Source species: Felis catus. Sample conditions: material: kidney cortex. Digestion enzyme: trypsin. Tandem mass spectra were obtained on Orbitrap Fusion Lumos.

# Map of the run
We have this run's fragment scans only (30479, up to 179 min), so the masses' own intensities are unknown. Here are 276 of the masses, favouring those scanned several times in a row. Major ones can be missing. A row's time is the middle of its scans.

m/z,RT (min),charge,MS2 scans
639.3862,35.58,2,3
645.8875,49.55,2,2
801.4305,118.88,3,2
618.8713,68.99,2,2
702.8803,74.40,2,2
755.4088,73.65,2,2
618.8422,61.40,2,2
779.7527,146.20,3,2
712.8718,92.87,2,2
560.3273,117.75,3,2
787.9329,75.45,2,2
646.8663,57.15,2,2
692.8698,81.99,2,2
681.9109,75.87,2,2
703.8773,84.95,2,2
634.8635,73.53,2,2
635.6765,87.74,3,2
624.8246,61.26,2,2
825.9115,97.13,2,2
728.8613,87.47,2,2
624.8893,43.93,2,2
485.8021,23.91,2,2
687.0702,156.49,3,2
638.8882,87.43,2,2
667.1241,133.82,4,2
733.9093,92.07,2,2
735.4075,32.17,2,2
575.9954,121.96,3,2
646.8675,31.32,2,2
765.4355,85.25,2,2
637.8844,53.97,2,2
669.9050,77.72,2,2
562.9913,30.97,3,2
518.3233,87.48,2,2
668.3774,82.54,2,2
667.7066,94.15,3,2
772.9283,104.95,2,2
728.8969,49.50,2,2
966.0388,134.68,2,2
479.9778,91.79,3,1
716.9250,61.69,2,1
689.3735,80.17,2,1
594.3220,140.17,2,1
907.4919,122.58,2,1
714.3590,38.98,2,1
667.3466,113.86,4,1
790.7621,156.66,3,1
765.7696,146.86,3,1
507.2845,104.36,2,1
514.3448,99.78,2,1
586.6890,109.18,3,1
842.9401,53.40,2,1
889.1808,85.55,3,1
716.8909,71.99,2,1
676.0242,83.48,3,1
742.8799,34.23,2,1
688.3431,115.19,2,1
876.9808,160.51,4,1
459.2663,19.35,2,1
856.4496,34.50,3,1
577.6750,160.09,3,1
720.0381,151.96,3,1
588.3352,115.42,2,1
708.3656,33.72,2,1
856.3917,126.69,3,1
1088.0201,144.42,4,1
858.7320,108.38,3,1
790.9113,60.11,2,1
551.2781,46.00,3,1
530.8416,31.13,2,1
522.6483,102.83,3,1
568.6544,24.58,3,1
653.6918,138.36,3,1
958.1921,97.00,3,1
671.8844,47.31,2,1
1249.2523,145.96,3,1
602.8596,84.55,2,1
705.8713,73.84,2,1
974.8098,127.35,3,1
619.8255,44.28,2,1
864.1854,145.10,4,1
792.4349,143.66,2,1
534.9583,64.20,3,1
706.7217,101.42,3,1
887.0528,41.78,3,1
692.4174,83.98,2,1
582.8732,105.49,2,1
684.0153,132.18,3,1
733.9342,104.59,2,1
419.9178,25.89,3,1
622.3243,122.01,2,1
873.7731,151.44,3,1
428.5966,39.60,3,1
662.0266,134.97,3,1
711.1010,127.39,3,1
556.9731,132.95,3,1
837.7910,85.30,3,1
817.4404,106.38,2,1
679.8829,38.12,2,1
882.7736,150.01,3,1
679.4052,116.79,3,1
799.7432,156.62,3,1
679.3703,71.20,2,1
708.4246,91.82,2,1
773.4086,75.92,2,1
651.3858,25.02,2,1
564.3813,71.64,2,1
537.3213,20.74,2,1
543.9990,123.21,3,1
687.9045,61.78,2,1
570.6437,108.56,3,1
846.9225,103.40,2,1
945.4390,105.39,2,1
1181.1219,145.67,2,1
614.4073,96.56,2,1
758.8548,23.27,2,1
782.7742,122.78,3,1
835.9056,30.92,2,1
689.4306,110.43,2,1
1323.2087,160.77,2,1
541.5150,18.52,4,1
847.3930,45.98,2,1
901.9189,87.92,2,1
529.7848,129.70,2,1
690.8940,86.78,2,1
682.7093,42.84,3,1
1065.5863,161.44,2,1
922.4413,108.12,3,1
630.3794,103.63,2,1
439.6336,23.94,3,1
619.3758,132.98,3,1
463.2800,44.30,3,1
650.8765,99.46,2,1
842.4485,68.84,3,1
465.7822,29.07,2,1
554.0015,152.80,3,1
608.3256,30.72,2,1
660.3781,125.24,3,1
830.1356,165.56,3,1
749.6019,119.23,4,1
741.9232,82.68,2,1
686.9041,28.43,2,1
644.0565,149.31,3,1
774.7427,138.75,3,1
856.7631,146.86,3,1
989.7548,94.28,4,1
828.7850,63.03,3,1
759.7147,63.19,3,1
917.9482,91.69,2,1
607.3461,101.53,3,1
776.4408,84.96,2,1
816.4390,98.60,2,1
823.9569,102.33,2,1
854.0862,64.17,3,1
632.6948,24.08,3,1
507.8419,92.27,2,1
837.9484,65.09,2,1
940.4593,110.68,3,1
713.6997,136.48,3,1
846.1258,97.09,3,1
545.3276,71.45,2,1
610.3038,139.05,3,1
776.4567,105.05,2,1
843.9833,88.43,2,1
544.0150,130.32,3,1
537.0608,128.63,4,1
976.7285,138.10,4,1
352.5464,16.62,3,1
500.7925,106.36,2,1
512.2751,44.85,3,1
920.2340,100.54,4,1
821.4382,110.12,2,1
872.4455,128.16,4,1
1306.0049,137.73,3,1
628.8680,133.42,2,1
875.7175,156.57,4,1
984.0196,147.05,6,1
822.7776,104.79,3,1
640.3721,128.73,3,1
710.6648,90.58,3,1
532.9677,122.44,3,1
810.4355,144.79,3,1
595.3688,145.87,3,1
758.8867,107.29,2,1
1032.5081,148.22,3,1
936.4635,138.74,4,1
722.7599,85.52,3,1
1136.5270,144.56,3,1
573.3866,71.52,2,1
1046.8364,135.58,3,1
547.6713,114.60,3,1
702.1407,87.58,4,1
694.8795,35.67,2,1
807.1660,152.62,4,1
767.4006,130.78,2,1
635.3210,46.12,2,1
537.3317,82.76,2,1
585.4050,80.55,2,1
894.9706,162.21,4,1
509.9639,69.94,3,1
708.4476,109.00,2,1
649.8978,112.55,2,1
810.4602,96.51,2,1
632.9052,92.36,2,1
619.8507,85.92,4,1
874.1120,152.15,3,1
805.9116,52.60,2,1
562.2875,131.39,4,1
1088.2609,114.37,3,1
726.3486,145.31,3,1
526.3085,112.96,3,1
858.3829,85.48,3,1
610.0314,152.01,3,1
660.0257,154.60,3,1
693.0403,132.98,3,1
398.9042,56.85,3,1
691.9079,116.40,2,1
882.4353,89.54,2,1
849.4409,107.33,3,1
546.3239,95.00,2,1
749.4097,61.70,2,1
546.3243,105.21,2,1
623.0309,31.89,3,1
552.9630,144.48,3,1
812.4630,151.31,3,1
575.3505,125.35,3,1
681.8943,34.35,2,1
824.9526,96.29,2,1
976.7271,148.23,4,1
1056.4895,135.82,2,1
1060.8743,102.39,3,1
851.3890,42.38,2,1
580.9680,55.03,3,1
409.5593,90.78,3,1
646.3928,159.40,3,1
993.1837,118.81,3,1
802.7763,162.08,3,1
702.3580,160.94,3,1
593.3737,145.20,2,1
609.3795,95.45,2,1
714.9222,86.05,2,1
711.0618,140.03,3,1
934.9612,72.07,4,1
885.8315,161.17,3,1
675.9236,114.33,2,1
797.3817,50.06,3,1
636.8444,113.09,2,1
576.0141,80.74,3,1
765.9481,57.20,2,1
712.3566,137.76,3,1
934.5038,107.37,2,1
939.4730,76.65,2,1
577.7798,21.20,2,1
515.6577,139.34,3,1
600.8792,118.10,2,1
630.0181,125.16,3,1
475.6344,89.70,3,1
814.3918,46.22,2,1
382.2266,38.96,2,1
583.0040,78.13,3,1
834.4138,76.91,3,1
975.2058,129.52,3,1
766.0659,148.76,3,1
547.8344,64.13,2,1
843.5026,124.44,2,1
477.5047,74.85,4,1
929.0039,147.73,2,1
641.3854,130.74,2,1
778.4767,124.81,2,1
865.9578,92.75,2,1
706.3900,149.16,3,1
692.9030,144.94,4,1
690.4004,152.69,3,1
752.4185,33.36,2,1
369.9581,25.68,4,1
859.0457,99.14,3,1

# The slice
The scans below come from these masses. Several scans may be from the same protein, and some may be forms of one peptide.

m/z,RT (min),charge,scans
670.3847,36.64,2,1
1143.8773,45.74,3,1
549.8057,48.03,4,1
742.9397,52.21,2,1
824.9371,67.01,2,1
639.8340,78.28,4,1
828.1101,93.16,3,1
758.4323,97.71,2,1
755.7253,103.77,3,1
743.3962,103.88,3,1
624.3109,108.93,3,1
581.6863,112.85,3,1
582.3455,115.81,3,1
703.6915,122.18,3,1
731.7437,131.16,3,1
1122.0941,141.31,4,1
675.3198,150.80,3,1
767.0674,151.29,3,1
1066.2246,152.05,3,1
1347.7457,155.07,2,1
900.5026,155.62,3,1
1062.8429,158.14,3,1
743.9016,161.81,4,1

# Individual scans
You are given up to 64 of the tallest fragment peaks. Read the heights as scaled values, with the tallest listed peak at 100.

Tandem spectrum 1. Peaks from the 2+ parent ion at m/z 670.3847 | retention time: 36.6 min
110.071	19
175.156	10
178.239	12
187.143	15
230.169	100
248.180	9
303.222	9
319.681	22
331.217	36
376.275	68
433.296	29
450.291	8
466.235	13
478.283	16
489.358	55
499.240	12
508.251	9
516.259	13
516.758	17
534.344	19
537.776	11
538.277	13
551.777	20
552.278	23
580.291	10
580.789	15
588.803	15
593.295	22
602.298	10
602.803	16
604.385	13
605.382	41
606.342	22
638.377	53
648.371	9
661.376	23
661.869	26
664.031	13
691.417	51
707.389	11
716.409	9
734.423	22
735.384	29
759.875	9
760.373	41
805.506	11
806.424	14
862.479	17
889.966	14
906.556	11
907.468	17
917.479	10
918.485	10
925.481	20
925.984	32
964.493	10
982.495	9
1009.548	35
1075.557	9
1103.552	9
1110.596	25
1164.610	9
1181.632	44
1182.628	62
Top hit: [TMT6plex]-TFQEATGK[TMT6plex]
Confidence: 99%
Competing matches: n/a
Annotation:
376.275 y1 +K[TMT6plex]
433.296 y2 +G
534.344 y3 +T
605.382 y4 +A
734.423 y5 +E
862.479 y6 +Q
1009.548 y7 +F
331.217 b1 +[TMT6plex]-T
478.283 b2 +F
606.342 b3 +Q
735.384 b4 +E
806.424 b5 +A
907.468 b6 +T
964.493 b7 +G
716.409 y5-H2O
303.222 a1
450.291 a2
707.389 a4
661.376 parent-H2O²⁺
661.869 parent-NH3²⁺
230.169 cleaved tag

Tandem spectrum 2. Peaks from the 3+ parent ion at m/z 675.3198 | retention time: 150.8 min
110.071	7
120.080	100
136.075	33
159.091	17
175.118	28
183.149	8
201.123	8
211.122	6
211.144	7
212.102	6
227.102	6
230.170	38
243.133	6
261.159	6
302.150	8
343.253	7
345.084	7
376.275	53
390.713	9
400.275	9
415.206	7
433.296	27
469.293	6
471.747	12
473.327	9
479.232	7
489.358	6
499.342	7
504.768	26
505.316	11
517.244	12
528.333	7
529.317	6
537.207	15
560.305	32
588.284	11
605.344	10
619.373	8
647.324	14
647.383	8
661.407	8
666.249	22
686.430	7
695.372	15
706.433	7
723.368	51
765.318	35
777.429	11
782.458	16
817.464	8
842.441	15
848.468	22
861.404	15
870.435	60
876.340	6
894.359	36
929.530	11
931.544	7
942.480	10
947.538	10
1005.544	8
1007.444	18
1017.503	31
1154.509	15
Top hit: [TMT6plex]-GIC[Carbamidomethyl]YFFIEVEC[Carbamidomethyl]SDR
Confidence: 99%
Competing matches: n/a
Annotation:
175.118 y1 +R
537.207 y4 +C[Carbamidomethyl]SD
666.249 y5 +E
765.318 y6 +V
894.359 y7 +E
1007.444 y8 +I
1154.509 y9 +F
400.275 b2 +[TMT6plex]-GI
560.305 b3 +C[Carbamidomethyl]
723.368 b4 +Y
870.435 b5 +F
1017.503 b6 +F
695.372 a4
842.441 a5
243.133 int. IE
261.159 int. FI
120.080 imm. F
136.075 imm. Y
230.170 cleaved tag

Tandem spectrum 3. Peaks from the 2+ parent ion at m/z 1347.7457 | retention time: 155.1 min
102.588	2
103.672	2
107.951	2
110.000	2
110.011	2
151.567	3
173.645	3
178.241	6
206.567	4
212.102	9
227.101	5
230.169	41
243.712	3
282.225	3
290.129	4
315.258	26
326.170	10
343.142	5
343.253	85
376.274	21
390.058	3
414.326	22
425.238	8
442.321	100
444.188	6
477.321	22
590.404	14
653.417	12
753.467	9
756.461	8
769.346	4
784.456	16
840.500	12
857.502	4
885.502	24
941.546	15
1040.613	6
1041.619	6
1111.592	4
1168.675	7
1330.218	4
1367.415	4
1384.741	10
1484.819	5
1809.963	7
Top hit: [TMT6plex]-LVPNMTPEVVSEQVTSYLTK[TMT6plex] at M+1
Confidence: 99%
Competing matches: n/a
Annotation:
376.274 y1 +K[TMT6plex]
477.321 y2 +T
590.404 y3 +L
753.467 y4 +Y
840.500 y5 +S
941.546 y6 +T
1040.613 y7 +V
1168.675 y8 +Q
1384.741 y10 +SE
343.253 b1 +[TMT6plex]-L
442.321 b2 +V
653.417 b4 +PN
784.456 b5 +M
885.502 b6 +T
1111.592 b8 +PE
315.258 a1
414.326 a2
756.461 a5
857.502 a6
212.102 int. PN
227.101 int. PE
326.170 int. PEV
343.142 int. PNM
425.238 int. PEVV
444.188 int. PNMT
230.169 cleaved tag
1041.619 y7 iso1

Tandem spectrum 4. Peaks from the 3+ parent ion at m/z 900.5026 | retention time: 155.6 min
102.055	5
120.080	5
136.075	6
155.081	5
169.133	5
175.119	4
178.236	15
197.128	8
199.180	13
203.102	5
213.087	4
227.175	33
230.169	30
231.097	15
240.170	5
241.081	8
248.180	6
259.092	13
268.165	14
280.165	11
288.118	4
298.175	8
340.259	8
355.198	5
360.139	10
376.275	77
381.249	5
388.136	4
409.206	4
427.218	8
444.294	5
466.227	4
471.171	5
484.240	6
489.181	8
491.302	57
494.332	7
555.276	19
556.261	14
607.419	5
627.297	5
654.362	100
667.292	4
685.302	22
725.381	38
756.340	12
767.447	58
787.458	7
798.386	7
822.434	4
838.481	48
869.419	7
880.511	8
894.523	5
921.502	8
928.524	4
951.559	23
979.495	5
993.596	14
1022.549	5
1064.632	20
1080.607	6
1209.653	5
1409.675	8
Top hit: ILIPGISEAVAPVTEEELALYDK[TMT6plex]
Confidence: 99%
Competing matches: n/a
Annotation:
376.275 y1 +K[TMT6plex]
491.302 y2 +D
654.362 y3 +Y
767.447 y4 +L
838.481 y5 +A
1080.607 y7 +EL
1209.653 y8 +E
227.175 b2 +IL
340.259 b3 +I
494.332 b5 +PG
607.419 b6 +I
894.523 b9 +SEA
993.596 b10 +V
1064.632 b11 +A
199.180 a2
155.081 int. PG
169.133 int. PV-CO
197.128 int. PV
203.102 int. TE-CO
213.087 int. TE-H2O
231.097 int. TE
241.081 int. EE-H2O
259.092 int. EE
268.165 int. IPG
280.165 int. PVT-H2O
288.118 int. SEA
298.175 int. PVT
355.198 int. PGIS
360.139 int. TEE
381.249 int. LIPG
388.136 int. EEE
427.218 int. PVTE
484.240 int. PGISE
489.181 int. TEEE
555.276 int. PGISEA
556.261 int. PVTEE
685.302 int. PVTEEE
102.055 imm. E
136.075 imm. Y
230.169 cleaved tag

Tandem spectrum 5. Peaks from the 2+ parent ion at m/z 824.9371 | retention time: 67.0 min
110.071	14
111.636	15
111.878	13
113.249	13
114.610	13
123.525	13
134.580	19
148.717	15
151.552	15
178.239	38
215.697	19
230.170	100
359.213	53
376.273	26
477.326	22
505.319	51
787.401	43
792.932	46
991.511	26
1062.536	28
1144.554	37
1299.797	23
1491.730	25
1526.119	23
Top hit: [TMT6plex]-EVEAELEDEK[TMT6plex]
Confidence: 99%
Competing matches: n/a
Annotation:
376.273 y1 +K[TMT6plex]
505.319 y2 +E
991.511 y6
1062.536 y7 +A
359.213 b1 +[TMT6plex]-E
787.401 b5
1144.554 b8 +LED
230.170 cleaved tag

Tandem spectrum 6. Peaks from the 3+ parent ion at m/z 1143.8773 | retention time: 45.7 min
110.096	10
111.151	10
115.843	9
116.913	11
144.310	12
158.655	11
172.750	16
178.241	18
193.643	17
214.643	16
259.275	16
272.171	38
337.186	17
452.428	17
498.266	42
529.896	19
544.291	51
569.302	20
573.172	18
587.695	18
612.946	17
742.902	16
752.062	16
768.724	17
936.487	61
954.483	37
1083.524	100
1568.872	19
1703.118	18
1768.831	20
Top hit: [TMT6plex]-AQDGPGQAEPPAATEAQGAGSENEPQAAAPEPR at M+1
Confidence: 60%
Competing matches: n/a
Annotation:
272.171 y2 +PR
498.266 y4 +PE
569.302 y5 +A
936.487 y9
544.291 b3 +[TMT6plex]-AQD
954.483 b8
1083.524 b9 +E
337.186 int. PPAA

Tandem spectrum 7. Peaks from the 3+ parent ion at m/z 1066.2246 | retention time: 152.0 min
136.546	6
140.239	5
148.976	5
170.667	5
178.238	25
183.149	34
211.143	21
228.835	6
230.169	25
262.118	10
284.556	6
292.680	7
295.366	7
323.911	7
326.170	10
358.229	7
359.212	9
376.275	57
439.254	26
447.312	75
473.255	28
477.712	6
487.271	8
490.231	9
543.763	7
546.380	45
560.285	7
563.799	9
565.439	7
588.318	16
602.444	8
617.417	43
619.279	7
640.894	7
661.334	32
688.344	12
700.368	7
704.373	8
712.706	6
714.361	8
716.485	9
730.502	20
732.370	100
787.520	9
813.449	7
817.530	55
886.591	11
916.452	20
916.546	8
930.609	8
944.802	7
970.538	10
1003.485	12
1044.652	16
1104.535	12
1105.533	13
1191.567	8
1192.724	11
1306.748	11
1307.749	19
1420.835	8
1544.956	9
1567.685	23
Top hit: [TMT6plex]-QDSTAPSSTSSSSDPILDFNISLAVAK[TMT6plex]
Confidence: 99%
Competing matches: n/a
Annotation:
376.275 y1 +K[TMT6plex]
447.312 y2 +A
546.380 y3 +V
617.417 y4 +A
730.502 y5 +L
817.530 y6 +S
930.609 y7 +I
1044.652 y8 +N
1306.748 y10 +DF
358.229 b1 +[TMT6plex]-Q
473.255 b2 +D
560.285 b3 +S
661.334 b4 +T
732.370 b5 +A
916.452 b7 +PS
1003.485 b8 +S
1104.535 b9 +T
1191.567 b10 +S
1567.685 b14
714.361 b5-H2O
704.373 a5
183.149 int. PI-CO
211.143 int. PI
262.118 int. FN
326.170 int. DPI
439.254 int. DPIL
490.231 int. LDFN
700.368 int. PILDFN
230.169 cleaved tag
1105.533 b9 iso1

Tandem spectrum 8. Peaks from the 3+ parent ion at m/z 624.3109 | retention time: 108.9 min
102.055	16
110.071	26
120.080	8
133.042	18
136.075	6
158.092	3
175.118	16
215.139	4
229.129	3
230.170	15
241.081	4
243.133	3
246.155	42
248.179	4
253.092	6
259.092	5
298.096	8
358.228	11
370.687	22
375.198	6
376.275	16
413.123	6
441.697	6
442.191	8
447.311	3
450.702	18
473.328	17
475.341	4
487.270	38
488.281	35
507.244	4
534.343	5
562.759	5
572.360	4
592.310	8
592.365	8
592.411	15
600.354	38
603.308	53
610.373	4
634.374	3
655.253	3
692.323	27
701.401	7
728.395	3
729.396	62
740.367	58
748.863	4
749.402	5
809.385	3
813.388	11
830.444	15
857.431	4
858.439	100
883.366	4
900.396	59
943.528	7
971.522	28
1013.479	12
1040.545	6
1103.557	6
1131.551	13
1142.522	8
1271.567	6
Top hit: [TMT6plex]-QELEEIC[Carbamidomethyl]HDLEAR
Confidence: 99%
Competing matches: n/a
Annotation:
175.118 y1 +R
246.155 y2 +A
375.198 y3 +E
488.281 y4 +L
603.308 y5 +D
740.367 y6 +H
370.687 y6²⁺
900.396 y7 +C[Carbamidomethyl]
450.702 y7²⁺
1013.479 y8 +I
507.244 y8²⁺
1142.522 y9 +E
1271.567 y10 +E
358.228 b1 +[TMT6plex]-Q
487.270 b2 +E
600.354 b3 +L
729.396 b4 +E
858.439 b5 +E
971.522 b6 +I
1131.551 b7 +C[Carbamidomethyl]
692.323 b9²⁺ +HD
748.863 b10²⁺ +L
813.388 b11²⁺ +E
158.092 y1-NH3
229.129 y2-NH3
883.366 y7-NH3
441.697 y7-H2O²⁺
442.191 y7-NH3²⁺
562.759 y9-H2O²⁺
572.360 a3
701.401 a4
830.444 a5
943.528 a6
1103.557 a7
215.139 int. EL-CO
241.081 int. EE-H2O
243.133 int. EL
253.092 int. HD
259.092 int. EE
298.096 int. C[Carbamidomethyl]H
413.123 int. C[Carbamidomethyl]HD
102.055 imm. E
110.071 imm. H
133.042 imm. C(cam)
230.170 cleaved tag

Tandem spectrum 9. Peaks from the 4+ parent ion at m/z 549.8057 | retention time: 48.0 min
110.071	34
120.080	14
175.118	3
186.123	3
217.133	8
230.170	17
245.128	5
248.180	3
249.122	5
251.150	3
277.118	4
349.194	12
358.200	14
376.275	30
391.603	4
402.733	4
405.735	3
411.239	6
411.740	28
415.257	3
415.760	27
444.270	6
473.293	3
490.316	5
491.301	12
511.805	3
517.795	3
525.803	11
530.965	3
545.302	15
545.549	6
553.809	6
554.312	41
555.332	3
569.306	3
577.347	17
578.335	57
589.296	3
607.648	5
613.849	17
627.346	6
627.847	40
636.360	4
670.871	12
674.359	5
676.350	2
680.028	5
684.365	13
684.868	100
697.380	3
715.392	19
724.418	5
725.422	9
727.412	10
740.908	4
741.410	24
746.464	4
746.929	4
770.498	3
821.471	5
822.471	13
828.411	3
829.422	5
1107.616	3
Top hit: [TMT6plex]-K[TMT6plex]GAN[Deamidated]GYGFNLHSDK[TMT6plex]
Confidence: 95%
Competing matches: n/a
Annotation:
376.275 y1 +K[TMT6plex]
491.301 y2 +D
578.335 y3 +S
715.392 y4 +H
358.200 y4²⁺
545.302 y7²⁺ +FNL
415.760 b4²⁺
444.270 b5²⁺ +G
525.803 b6²⁺ +Y
1107.616 b7 +G
554.312 b7²⁺
627.847 b8²⁺ +F
684.868 b9²⁺ +N
741.410 b10²⁺ +L
569.306 b12³⁺ +HS
607.648 b13³⁺ +D
473.293 y2-H2O
697.380 y4-H2O
349.194 y4-H2O²⁺
405.735 y5-H2O²⁺
676.350 b9-NH3²⁺
545.549 parent-NH3⁴⁺
251.150 int. LH
110.071 imm. H
120.080 imm. F
230.170 cleaved tag

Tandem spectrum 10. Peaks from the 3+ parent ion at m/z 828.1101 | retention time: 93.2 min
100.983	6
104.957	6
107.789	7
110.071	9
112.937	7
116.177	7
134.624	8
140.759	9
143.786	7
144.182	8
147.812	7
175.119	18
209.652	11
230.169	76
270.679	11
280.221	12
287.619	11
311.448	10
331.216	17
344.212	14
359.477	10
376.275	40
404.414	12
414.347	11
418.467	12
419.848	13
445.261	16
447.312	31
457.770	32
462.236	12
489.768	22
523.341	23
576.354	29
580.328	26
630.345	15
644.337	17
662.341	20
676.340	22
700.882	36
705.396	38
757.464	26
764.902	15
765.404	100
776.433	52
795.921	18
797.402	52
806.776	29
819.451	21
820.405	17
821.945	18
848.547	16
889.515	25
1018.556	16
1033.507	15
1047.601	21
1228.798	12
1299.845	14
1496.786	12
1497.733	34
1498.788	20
Top hit: [TMT6plex]-K[TMT6plex]M[Oxidation]EDGVGC[Carbamidomethyl]LEIAEEAK[TMT6plex]
Confidence: 99%
Competing matches: n/a
Annotation:
376.275 y1 +K[TMT6plex]
447.312 y2 +A
576.354 y3 +E
705.396 y4 +E
776.433 y5 +A
889.515 y6 +I
445.261 y6²⁺
1018.556 y7 +E
489.768 b4²⁺
676.340 b8²⁺
797.402 b10²⁺ +LE
806.776 parent-CH4SO³⁺
230.169 cleaved tag

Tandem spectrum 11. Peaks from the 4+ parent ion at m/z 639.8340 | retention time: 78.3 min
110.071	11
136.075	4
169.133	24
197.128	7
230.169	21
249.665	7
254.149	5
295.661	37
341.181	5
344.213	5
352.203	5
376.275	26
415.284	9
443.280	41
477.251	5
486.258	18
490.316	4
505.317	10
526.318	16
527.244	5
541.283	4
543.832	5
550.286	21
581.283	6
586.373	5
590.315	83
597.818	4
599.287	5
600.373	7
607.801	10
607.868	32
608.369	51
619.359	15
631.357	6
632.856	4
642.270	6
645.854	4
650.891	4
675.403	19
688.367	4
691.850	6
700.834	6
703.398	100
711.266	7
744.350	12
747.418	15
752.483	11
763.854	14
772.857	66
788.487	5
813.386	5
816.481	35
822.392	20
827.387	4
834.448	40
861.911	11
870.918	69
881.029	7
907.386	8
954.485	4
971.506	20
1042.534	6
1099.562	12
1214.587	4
Top hit: [TMT6plex]-NVM[Oxidation]LLPVGSADDGAHSQNEK[TMT6plex]
Confidence: 99%
Competing matches: n/a
Annotation:
376.275 y1 +K[TMT6plex]
505.317 y2 +E
619.359 y3 +N
747.418 y4 +Q
834.448 y5 +S
971.506 y6 +H
486.258 y6²⁺
1099.562 y8 +GA
550.286 y8²⁺
1214.587 y9 +D
607.801 y9²⁺
700.834 y11²⁺ +AD
744.350 y12²⁺ +S
772.857 y13²⁺ +G
822.392 y14²⁺ +V
870.918 y15²⁺ +P
344.213 b1 +[TMT6plex]-N
443.280 b2 +V
590.315 b3 +M[Oxidation]
703.398 b4 +L
816.481 b5 +L
954.485 y6-NH3
477.251 y6-H2O²⁺
541.283 y8-H2O²⁺
599.287 y9-NH3²⁺
763.854 y13-H2O²⁺
813.386 y14-H2O²⁺
861.911 y15-H2O²⁺
526.318 b3-CH4SO
752.483 b5-CH4SO
415.284 a2
675.403 a4
788.487 a5
169.133 int. PV-CO
197.128 int. PV
254.149 int. PVG
341.181 int. PVGS
527.244 int. PVGSAD
110.071 imm. H
230.169 cleaved tag

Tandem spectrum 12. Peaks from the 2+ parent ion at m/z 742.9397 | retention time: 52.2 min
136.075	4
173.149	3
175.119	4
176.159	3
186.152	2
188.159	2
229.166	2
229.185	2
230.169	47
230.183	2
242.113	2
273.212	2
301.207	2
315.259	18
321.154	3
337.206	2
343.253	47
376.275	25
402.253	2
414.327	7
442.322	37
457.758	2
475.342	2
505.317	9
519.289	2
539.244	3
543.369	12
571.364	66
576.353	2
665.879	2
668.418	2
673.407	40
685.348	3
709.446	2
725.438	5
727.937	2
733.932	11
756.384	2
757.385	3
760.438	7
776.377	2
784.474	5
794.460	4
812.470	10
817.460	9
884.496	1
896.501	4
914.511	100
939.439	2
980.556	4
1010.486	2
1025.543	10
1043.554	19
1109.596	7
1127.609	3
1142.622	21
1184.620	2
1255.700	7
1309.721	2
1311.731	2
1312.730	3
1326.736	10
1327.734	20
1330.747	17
Top hit: [TMT6plex]-LVEPGSPAEK[TMT6plex]
Confidence: 99%
Competing matches: n/a
Annotation:
376.275 y1 +K[TMT6plex]
505.317 y2 +E
576.353 y3 +A
673.407 y4 +P
760.438 y5 +S
817.460 y6 +G
914.511 y7 +P
457.758 y7²⁺
1043.554 y8 +E
1142.622 y9 +V
343.253 b1 +[TMT6plex]-L
442.322 b2 +V
571.364 b3 +E
668.418 b4 +P
725.438 b5 +G
812.470 b6 +S
980.556 b8 +PA
1109.596 b9 +E
896.501 y7-H2O
1025.543 y8-H2O
794.460 b6-H2O
315.259 a1
414.327 a2
543.369 a3
784.474 a6
733.932 parent-H2O²⁺
242.113 int. PGS
539.244 int. PGSPAE
230.169 cleaved tag

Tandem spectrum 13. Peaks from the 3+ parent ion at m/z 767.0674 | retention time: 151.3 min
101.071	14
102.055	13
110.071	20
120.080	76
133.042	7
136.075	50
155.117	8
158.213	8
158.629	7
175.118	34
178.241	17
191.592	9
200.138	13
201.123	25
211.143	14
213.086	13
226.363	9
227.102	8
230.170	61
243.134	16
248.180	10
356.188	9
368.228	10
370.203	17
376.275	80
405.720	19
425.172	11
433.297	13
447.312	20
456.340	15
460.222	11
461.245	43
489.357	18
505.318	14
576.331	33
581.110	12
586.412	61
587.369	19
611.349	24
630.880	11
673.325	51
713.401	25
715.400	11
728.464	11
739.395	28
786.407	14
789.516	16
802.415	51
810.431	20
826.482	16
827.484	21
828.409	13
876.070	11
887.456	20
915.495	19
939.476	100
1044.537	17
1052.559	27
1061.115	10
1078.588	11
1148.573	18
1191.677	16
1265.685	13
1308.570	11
Top hit: [TMT6plex]-FAQYAEIVNFTLPDGTQR
Confidence: 99%
Competing matches: n/a
Annotation:
175.118 y1 +R
461.245 y4 +GTQ
673.325 y6 +PD
786.407 y7 +L
887.456 y8 +T
1148.573 y10 +NF
576.331 b3 +[TMT6plex]-FAQ
739.395 b4 +Y
810.431 b5 +A
939.476 b6 +E
1052.559 b7 +I
101.071 imm. Q
102.055 imm. E
120.080 imm. F
136.075 imm. Y
230.170 cleaved tag

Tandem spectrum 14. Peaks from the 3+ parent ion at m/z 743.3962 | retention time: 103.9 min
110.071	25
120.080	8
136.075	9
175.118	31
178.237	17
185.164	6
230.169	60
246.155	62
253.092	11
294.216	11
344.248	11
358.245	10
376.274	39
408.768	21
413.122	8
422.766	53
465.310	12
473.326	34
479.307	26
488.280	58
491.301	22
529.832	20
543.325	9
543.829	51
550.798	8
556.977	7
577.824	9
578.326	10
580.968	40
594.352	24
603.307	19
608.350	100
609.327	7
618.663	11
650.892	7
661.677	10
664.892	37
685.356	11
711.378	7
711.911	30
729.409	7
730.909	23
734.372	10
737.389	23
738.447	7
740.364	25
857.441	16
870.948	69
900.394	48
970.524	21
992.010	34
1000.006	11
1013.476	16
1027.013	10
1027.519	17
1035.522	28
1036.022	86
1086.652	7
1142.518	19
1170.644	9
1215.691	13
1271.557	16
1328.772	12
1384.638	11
Relative to scan 8, this peptide measures about 357.26 Da heavier. Shared peaks include that scan's y2, y4, y5, y6, y7, y8, y9 and y10. Shifted by that mass, divided by the ion's charge: that scan's b4 to 1086.652 (b5 here), b5 to 1215.691 (b6 here), b6 to 1328.772 (b7 here), b9²⁺ to 870.948 (b10²⁺ here), b11²⁺ to 992.010 (b12²⁺ here).
Top hit: [TMT6plex]-K[TMT6plex]QELEEIC[Carbamidomethyl]HDLEAR
Confidence: 99%
Competing matches: n/a
Annotation:
175.118 y1 +R
246.155 y2 +A
488.280 y4 +LE
603.307 y5 +D
740.364 y6 +H
900.394 y7 +C[Carbamidomethyl]
1013.476 y8 +I
1142.518 y9 +E
1271.557 y10 +E
1384.638 y11 +L
294.216 b1²⁺ +[TMT6plex]-K[TMT6plex]
358.245 b2²⁺ +Q
422.766 b3²⁺ +E
479.307 b4²⁺ +L
1086.652 b5 +E
543.829 b5²⁺
1215.691 b6 +E
608.350 b6²⁺
1328.772 b7 +I
664.892 b7²⁺
870.948 b10²⁺ +C[Carbamidomethyl]HD
992.010 b12²⁺ +LE
737.389 parent-H2O³⁺
253.092 int. HD
413.122 int. C[Carbamidomethyl]HD
110.071 imm. H
230.169 cleaved tag

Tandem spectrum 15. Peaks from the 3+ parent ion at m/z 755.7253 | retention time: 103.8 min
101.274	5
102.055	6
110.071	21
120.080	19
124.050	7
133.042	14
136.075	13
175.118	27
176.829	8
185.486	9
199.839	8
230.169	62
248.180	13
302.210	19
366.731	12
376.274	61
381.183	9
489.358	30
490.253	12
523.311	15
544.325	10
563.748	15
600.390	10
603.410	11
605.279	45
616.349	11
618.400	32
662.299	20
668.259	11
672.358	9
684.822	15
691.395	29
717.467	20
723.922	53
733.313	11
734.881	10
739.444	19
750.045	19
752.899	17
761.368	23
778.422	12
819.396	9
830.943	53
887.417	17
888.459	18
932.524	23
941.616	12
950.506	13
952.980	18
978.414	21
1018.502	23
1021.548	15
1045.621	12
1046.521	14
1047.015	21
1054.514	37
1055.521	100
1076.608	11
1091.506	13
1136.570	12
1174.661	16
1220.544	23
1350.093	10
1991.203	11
Top hit: [TMT6plex]-MEDGVGC[Carbamidomethyl]LEIAEEAK[TMT6plex]R
Confidence: 99%
Competing matches: n/a
Annotation:
175.118 y1 +R
603.410 y3 +AK[TMT6plex]
302.210 y3²⁺
366.731 y4²⁺ +E
932.524 y6 +AE
1045.621 y7 +I
523.311 y7²⁺
1174.661 y8 +E
752.899 y11²⁺ +GC[Carbamidomethyl]L
830.943 y13²⁺ +GV
888.459 y14²⁺ +D
952.980 y15²⁺ +E
490.253 b2 +[TMT6plex]-ME
605.279 b3 +D
662.299 b4 +G
761.368 b5 +V
978.414 b7 +GC[Carbamidomethyl]
1091.506 b8 +L
1220.544 b9 +E
750.045 parent-NH3³⁺
102.055 imm. E
133.042 imm. C(cam)
230.169 cleaved tag
Probably mixed in: [TMT6plex]-SQVFSTAADGQTQVEIK[TMT6plex] (3+), giving y1 376.274, y2 489.358, b3 544.325, y3 618.400, b4 691.395, y4 717.467, b5 778.422, b7 950.506, b8 1021.548, b9 1136.570

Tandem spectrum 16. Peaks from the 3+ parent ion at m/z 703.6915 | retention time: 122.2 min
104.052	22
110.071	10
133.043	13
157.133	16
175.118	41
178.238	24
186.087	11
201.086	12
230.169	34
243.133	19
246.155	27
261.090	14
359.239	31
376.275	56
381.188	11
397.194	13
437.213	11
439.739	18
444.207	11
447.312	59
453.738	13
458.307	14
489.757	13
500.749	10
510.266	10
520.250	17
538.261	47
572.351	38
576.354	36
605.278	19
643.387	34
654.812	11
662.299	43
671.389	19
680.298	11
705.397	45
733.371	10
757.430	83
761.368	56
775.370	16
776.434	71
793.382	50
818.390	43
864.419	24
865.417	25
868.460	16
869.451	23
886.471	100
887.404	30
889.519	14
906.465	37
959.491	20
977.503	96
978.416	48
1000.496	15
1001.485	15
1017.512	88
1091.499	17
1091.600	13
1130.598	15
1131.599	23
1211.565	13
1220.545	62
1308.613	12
Against scan 15, the neutral mass is about 156.10 Da lighter. Recurring here: scan 15's b3, b4, b5, b7, b8 and b9. Shifted by that mass: that scan's y3 to 447.312 (y2 here), y6 to 776.434 (y5 here), y7 to 889.519 (y6 here).
Top hit: [TMT6plex]-MEDGVGC[Carbamidomethyl]LEIAEEAK[TMT6plex]
Confidence: 99%
Competing matches: n/a
Annotation:
376.275 y1 +K[TMT6plex]
447.312 y2 +A
576.354 y3 +E
705.397 y4 +E
776.434 y5 +A
889.519 y6 +I
605.278 b3 +[TMT6plex]-MED
662.299 b4 +G
761.368 b5 +V
818.390 b6 +G
978.416 b7 +C[Carbamidomethyl]
1091.499 b8 +L
1220.545 b9 +E
733.371 a5
104.052 imm. M
133.043 imm. C(cam)
230.169 cleaved tag

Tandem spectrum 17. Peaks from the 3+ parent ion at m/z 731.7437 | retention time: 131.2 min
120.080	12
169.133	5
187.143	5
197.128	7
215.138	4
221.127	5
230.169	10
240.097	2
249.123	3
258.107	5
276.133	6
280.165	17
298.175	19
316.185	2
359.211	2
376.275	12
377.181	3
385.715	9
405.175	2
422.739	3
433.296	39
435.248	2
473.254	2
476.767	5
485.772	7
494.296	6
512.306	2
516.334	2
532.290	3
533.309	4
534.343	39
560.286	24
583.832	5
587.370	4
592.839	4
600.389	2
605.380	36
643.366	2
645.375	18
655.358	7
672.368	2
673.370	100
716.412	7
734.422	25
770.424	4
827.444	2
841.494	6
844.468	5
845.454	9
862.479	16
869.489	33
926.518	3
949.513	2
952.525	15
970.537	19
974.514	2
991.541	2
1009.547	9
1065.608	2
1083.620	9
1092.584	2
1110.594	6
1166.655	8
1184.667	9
Against scan 1, the neutral mass is about 853.45 Da heavier. Shared peaks include scan 1's y1, y2, y3, y4, y5, y6 and y7. Shifted by that mass: scan 1's b1 to 1184.667 (b10 here).
Top hit: [TMT6plex]-EGGSIPVTLTFQEATGK[TMT6plex]
Confidence: 99%
Competing matches: n/a
Annotation:
376.275 y1 +K[TMT6plex]
433.296 y2 +G
534.343 y3 +T
605.380 y4 +A
734.422 y5 +E
862.479 y6 +Q
1009.547 y7 +F
1110.594 y8 +T
359.211 b1 +[TMT6plex]-E
473.254 b3 +GG
560.286 b4 +S
673.370 b5 +I
770.424 b6 +P
869.489 b7 +V
970.537 b8 +T
1083.620 b9 +L
1184.667 b10 +T
516.334 y3-H2O
587.370 y4-H2O
716.412 y5-H2O
844.468 y6-H2O
845.454 y6-NH3
422.739 y6-H2O²⁺
991.541 y7-H2O
1092.584 y8-H2O
655.358 b5-H2O
952.525 b8-H2O
1065.608 b9-H2O
1166.655 b10-H2O
532.290 a4
645.375 a5
841.494 a7
169.133 int. PV-CO
187.143 int. TL-CO
197.128 int. PV
215.138 int. TL
221.127 int. TF-CO
240.097 int. QE-H2O
249.123 int. TF
258.107 int. QE
276.133 int. FQ
280.165 int. SIP-H2O
298.175 int. SIP
316.185 int. TLT
377.181 int. TFQ
405.175 int. FQE
512.306 int. PVTLT
120.080 imm. F
230.169 cleaved tag

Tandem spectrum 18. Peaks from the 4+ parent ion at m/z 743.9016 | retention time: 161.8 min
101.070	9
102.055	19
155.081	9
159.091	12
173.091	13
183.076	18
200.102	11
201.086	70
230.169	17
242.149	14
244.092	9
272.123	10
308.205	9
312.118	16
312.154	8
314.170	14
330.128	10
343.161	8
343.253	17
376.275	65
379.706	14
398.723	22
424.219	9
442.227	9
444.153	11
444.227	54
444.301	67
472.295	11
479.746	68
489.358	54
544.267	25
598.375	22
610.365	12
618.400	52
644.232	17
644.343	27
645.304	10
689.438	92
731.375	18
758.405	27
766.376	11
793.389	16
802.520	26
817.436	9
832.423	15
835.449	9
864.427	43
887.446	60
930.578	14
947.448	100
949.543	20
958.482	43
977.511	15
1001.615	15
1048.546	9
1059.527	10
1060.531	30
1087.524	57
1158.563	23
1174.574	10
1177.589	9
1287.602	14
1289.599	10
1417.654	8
Top hit: [TMT6plex]-LEGDSTDLNDQIAELQAQIAELK[TMT6plex]
Confidence: 99%
Competing matches: n/a
Annotation:
376.275 y1 +K[TMT6plex]
489.358 y2 +L
618.400 y3 +E
689.438 y4 +A
802.520 y5 +I
930.578 y6 +Q
1001.615 y7 +A
343.253 b1 +[TMT6plex]-L
472.295 b2 +E
644.343 b4 +GD
731.375 b5 +S
832.423 b6 +T
947.448 b7 +D
1060.531 b8 +L
1174.574 b9 +N
1289.599 b10 +D
1417.654 b11 +Q
444.301 a2
173.091 int. AE-CO
183.076 int. AE-H2O
200.102 int. QA
201.086 int. AE
242.149 int. QI
244.092 int. DQ
314.170 int. IAE
343.161 int. DLN
442.227 int. QIAE
101.070 imm. Q
102.055 imm. E
230.169 cleaved tag

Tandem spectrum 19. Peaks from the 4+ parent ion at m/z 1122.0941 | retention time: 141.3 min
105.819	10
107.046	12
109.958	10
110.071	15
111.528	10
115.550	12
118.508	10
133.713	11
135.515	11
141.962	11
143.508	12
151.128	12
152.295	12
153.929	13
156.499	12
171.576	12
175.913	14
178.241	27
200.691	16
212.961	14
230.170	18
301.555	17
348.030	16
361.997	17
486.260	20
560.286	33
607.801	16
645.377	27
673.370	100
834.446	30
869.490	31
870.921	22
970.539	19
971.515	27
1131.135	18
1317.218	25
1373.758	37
Relative to scan 17, the neutral mass is about 2292.14 Da heavier. The peaks in common include scan 17's b4, b5, b7 and b8.
Top hit: [TMT6plex]-EGGSIPVTLTFQEATGK[TMT6plex]NVMLLPVGSADDGAHSQNEK[TMT6plex]
Confidence: 60%
Competing matches: n/a
Annotation:
834.446 y5
971.515 y6 +H
486.260 y6²⁺
607.801 y9²⁺ +DGA
870.921 y15²⁺
560.286 b4
673.370 b5 +I
869.490 b7 +PV
970.539 b8 +T
645.377 a5
110.071 imm. H
230.170 cleaved tag

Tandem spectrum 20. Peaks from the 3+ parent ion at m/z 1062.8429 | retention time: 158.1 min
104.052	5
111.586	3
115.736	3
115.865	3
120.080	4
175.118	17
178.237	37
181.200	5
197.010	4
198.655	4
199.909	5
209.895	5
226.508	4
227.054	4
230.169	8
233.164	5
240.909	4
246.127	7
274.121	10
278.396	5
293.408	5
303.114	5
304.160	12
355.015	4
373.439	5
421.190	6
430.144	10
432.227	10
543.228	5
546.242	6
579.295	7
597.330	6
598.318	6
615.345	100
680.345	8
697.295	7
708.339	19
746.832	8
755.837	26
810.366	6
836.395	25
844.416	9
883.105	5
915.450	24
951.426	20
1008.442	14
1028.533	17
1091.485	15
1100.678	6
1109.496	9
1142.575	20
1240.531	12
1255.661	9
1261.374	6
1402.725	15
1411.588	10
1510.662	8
Top hit: [TMT6plex]-SDFEQN[Deamidated]GTMGNVC[Carbamidomethyl]LFLNLANDPTIER at M+1
Confidence: 90%
Competing matches: n/a
Annotation:
175.118 y1 +R
304.160 y2 +E
615.345 y5 +PTI
844.416 y7 +ND
915.450 y8 +A
1028.533 y9 +L
1142.575 y10 +N
1255.661 y11 +L
1402.725 y12 +F
432.227 b2 +[TMT6plex]-SD
579.295 b3 +F
708.339 b4 +E
836.395 b5 +Q
951.426 b6 +N[Deamidated]
1008.442 b7 +G
1109.496 b8 +T
1240.531 b9 +M
1411.588 b11 +GN
1510.662 b12 +V
597.330 y5-H2O
598.318 y5-NH3
1091.485 b8-H2O
680.345 a4
246.127 int. C[Carbamidomethyl]L-CO
274.121 int. C[Carbamidomethyl]L
421.190 int. C[Carbamidomethyl]LF
104.052 imm. M
120.080 imm. F
230.169 cleaved tag

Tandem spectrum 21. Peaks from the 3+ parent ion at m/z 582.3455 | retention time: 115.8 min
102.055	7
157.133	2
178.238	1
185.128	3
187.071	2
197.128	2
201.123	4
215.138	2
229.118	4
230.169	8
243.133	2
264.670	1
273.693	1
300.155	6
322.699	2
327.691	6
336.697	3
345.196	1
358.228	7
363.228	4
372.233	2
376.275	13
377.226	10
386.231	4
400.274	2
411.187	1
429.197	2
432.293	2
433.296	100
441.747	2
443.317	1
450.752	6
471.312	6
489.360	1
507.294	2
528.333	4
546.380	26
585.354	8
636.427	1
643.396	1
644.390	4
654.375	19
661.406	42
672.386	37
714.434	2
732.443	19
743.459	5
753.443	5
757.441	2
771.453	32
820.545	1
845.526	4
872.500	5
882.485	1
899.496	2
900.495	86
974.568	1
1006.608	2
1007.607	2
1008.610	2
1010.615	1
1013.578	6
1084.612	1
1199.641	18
Top hit: [TMT6plex]-QLGGSVELADIGK[TMT6plex]
Confidence: 99%
Competing matches: n/a
Annotation:
376.275 y1 +K[TMT6plex]
433.296 y2 +G
546.380 y3 +I
273.693 y3²⁺
661.406 y4 +D
732.443 y5 +A
845.526 y6 +L
974.568 y7 +E
358.228 b1 +[TMT6plex]-Q
471.312 b2 +L
528.333 b3 +G
585.354 b4 +G
672.386 b5 +S
771.453 b6 +V
900.495 b7 +E
1013.578 b8 +L
1084.612 b9 +A
1199.641 b10 +D
643.396 y4-H2O
714.434 y5-H2O
654.375 b5-H2O
753.443 b6-H2O
882.485 b7-H2O
443.317 a2
644.390 a5
743.459 a6
872.500 a7
157.133 int. LA-CO
185.128 int. LA
187.071 int. AD
201.123 int. VE-CO
215.138 int. EL-CO
229.118 int. VE
243.133 int. EL
300.155 int. LAD
429.197 int. ELAD
102.055 imm. E
230.169 cleaved tag

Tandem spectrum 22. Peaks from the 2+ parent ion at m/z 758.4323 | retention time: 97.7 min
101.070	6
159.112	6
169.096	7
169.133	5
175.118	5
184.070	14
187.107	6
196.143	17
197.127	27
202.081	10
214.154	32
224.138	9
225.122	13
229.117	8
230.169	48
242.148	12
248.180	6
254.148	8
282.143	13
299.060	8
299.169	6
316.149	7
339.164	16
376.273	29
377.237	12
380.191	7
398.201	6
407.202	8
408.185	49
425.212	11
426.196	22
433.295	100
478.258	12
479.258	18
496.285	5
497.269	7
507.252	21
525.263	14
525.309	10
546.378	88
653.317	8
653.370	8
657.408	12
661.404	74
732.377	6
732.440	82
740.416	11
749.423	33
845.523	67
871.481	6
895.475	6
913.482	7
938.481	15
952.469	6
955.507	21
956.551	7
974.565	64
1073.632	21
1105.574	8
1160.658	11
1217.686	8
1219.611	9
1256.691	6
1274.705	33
Against scan 21, this peptide measures about 229.16 Da lighter. Shared peaks include scan 21's y1, y2, y3, y4, y5, y6 and y7. Shifted by that mass: scan 21's b2 to 242.148, b3 to 299.169.
Top hit: QLGGSVELADIGK[TMT6plex]
Confidence: 99%
Competing matches: n/a
Annotation:
376.273 y1 +K[TMT6plex]
433.295 y2 +G
546.378 y3 +I
661.404 y4 +D
732.440 y5 +A
845.523 y6 +L
974.565 y7 +E
1073.632 y8 +V
1160.658 y9 +S
1217.686 y10 +G
1274.705 y11 +G
242.148 b2 +QL
299.169 b3 +G
956.551 y7-H2O
1256.691 y11-H2O
224.138 b2-H2O
225.122 b2-NH3
282.143 b3-NH3
339.164 b4-NH3
425.212 b5-H2O
426.196 b5-NH3
525.263 b6-NH3
653.317 b7-H2O
952.469 b10-H2O
101.070 a1
214.154 a2
749.423 parent-H2O²⁺
159.112 int. SV-CO
169.096 int. SV-H2O
184.070 int. GGS-H2O
187.107 int. SV
202.081 int. GGS
229.117 int. VE
316.149 int. SVE
230.169 cleaved tag

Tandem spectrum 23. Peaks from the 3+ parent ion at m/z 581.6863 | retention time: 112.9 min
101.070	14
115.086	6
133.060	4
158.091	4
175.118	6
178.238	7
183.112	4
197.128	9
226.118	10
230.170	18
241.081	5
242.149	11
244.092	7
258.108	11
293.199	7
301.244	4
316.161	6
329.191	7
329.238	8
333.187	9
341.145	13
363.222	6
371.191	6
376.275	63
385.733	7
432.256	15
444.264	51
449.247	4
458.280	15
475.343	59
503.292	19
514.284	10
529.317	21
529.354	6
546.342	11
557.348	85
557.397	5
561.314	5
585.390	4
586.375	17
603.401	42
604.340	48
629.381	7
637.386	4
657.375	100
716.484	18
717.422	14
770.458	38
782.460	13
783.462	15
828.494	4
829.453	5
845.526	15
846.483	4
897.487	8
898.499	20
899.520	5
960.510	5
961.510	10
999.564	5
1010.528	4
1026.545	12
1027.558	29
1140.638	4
Top hit: [TMT6plex]-VEAQLQELQVK[TMT6plex]
Confidence: 99%
Competing matches: n/a
Annotation:
376.275 y1 +K[TMT6plex]
475.343 y2 +V
603.401 y3 +Q
716.484 y4 +L
845.526 y5 +E
329.238 b1 +[TMT6plex]-V
458.280 b2 +E
529.317 b3 +A
657.375 b4 +Q
770.458 b5 +L
1027.558 b7 +QE
1140.638 b8 +L
585.390 y3-H2O
586.375 y3-NH3
828.494 y5-NH3
1010.528 b7-NH3
301.244 a1
629.381 a4
999.564 a7
242.149 int. QL
258.108 int. QE
371.191 int. LQE
101.070 imm. Q
230.170 cleaved tag
Probably mixed in: [TMT6plex]-VDLPQDQLTAVTGR (3+), giving y1 175.118, y3 333.187, y4 432.256, b2 444.264, y5 503.292, b3 557.348, y6 604.340, y7 717.422, b5 782.460, b6 897.487, y9 960.510

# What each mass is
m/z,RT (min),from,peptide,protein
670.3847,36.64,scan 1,[TMT6plex]-TFQEATGK[TMT6plex],CNDP2
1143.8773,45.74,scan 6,[TMT6plex]-AQDGPGQAEPPAATEAQGAGSENEPQAAAPEPR at M+1 (uncertain),"SLC9A3R1, if the peptide is right"
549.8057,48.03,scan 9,[TMT6plex]-K[TMT6plex]GAN[Deamidated]GYGFNLHSDK[TMT6plex],SLC9A3R1
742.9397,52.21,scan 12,[TMT6plex]-LVEPGSPAEK[TMT6plex],SLC9A3R1
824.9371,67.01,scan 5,[TMT6plex]-EVEAELEDEK[TMT6plex],MYH9
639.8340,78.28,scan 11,[TMT6plex]-NVM[Oxidation]LLPVGSADDGAHSQNEK[TMT6plex],CNDP2
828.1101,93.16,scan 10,[TMT6plex]-K[TMT6plex]M[Oxidation]EDGVGC[Carbamidomethyl]LEIAEEAK[TMT6plex],MYH9
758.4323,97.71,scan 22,QLGGSVELADIGK[TMT6plex],CNDP2
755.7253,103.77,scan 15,[TMT6plex]-MEDGVGC[Carbamidomethyl]LEIAEEAK[TMT6plex]R,MYH9
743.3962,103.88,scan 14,[TMT6plex]-K[TMT6plex]QELEEIC[Carbamidomethyl]HDLEAR,MYH9
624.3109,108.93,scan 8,[TMT6plex]-QELEEIC[Carbamidomethyl]HDLEAR,MYH9
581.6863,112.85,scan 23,[TMT6plex]-VEAQLQELQVK[TMT6plex],MYH9
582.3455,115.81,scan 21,[TMT6plex]-QLGGSVELADIGK[TMT6plex],CNDP2
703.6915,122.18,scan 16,[TMT6plex]-MEDGVGC[Carbamidomethyl]LEIAEEAK[TMT6plex],MYH9
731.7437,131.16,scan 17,[TMT6plex]-EGGSIPVTLTFQEATGK[TMT6plex],CNDP2
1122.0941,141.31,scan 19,[TMT6plex]-EGGSIPVTLTFQEATGK[TMT6plex]NVMLLPVGSADDGAHSQNEK[TMT6plex] (uncertain),"CNDP2, if the peptide is right"
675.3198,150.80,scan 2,[TMT6plex]-GIC[Carbamidomethyl]YFFIEVEC[Carbamidomethyl]SDR,CNDP2
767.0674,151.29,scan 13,[TMT6plex]-FAQYAEIVNFTLPDGTQR,ATP6V1B1
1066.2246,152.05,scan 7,[TMT6plex]-QDSTAPSSTSSSSDPILDFNISLAVAK[TMT6plex],SLC9A3R1
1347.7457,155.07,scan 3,[TMT6plex]-LVPNMTPEVVSEQVTSYLTK[TMT6plex] at M+1,CNDP2
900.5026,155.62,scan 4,ILIPGISEAVAPVTEEELALYDK[TMT6plex],CNDP2
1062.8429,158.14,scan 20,[TMT6plex]-SDFEQN[Deamidated]GTMGNVC[Carbamidomethyl]LFLNLANDPTIER at M+1,ATP6V1B1
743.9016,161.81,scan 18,[TMT6plex]-LEGDSTDLNDQIAELQAQIAELK[TMT6plex],MYH9

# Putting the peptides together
- Scans 1, 2, 3, 4, 11, 17, 21 and 22: 7 peptides of Cytosolic non-specific dipeptidase (CNDP2, A0ABI7X4T6). These scans cover residues 54-66, 212-225, 257-279, 344-363 and 414-450 of its 475 residues. Scan 19 may belong here too.
- Scans 5, 8, 10, 14, 15, 16, 18 and 23: 8 peptides of Myosin-9 (MYH9, A0ABI7YXZ1). These scans cover residues 931-944, 1074-1096, 1271-1281, 1393-1409 and 1614-1623 of its 1981 residues.
- Scans 7, 9 and 12: 3 peptides of Na(+)/H(+) exchange regulatory cofactor NHE-RF (SLC9A3R1, A0ABI8AF27). These scans cover residues 41-50, 166-179 and 313-339 of its 366 residues. Scan 6 may belong here too.
- Scans 13 and 20: 2 peptides of Vacuolar proton pump subunit B (ATP6V1B1, A0ABI7XNK7). These scans cover residues 59-76 and 240-265 of its 513 residues.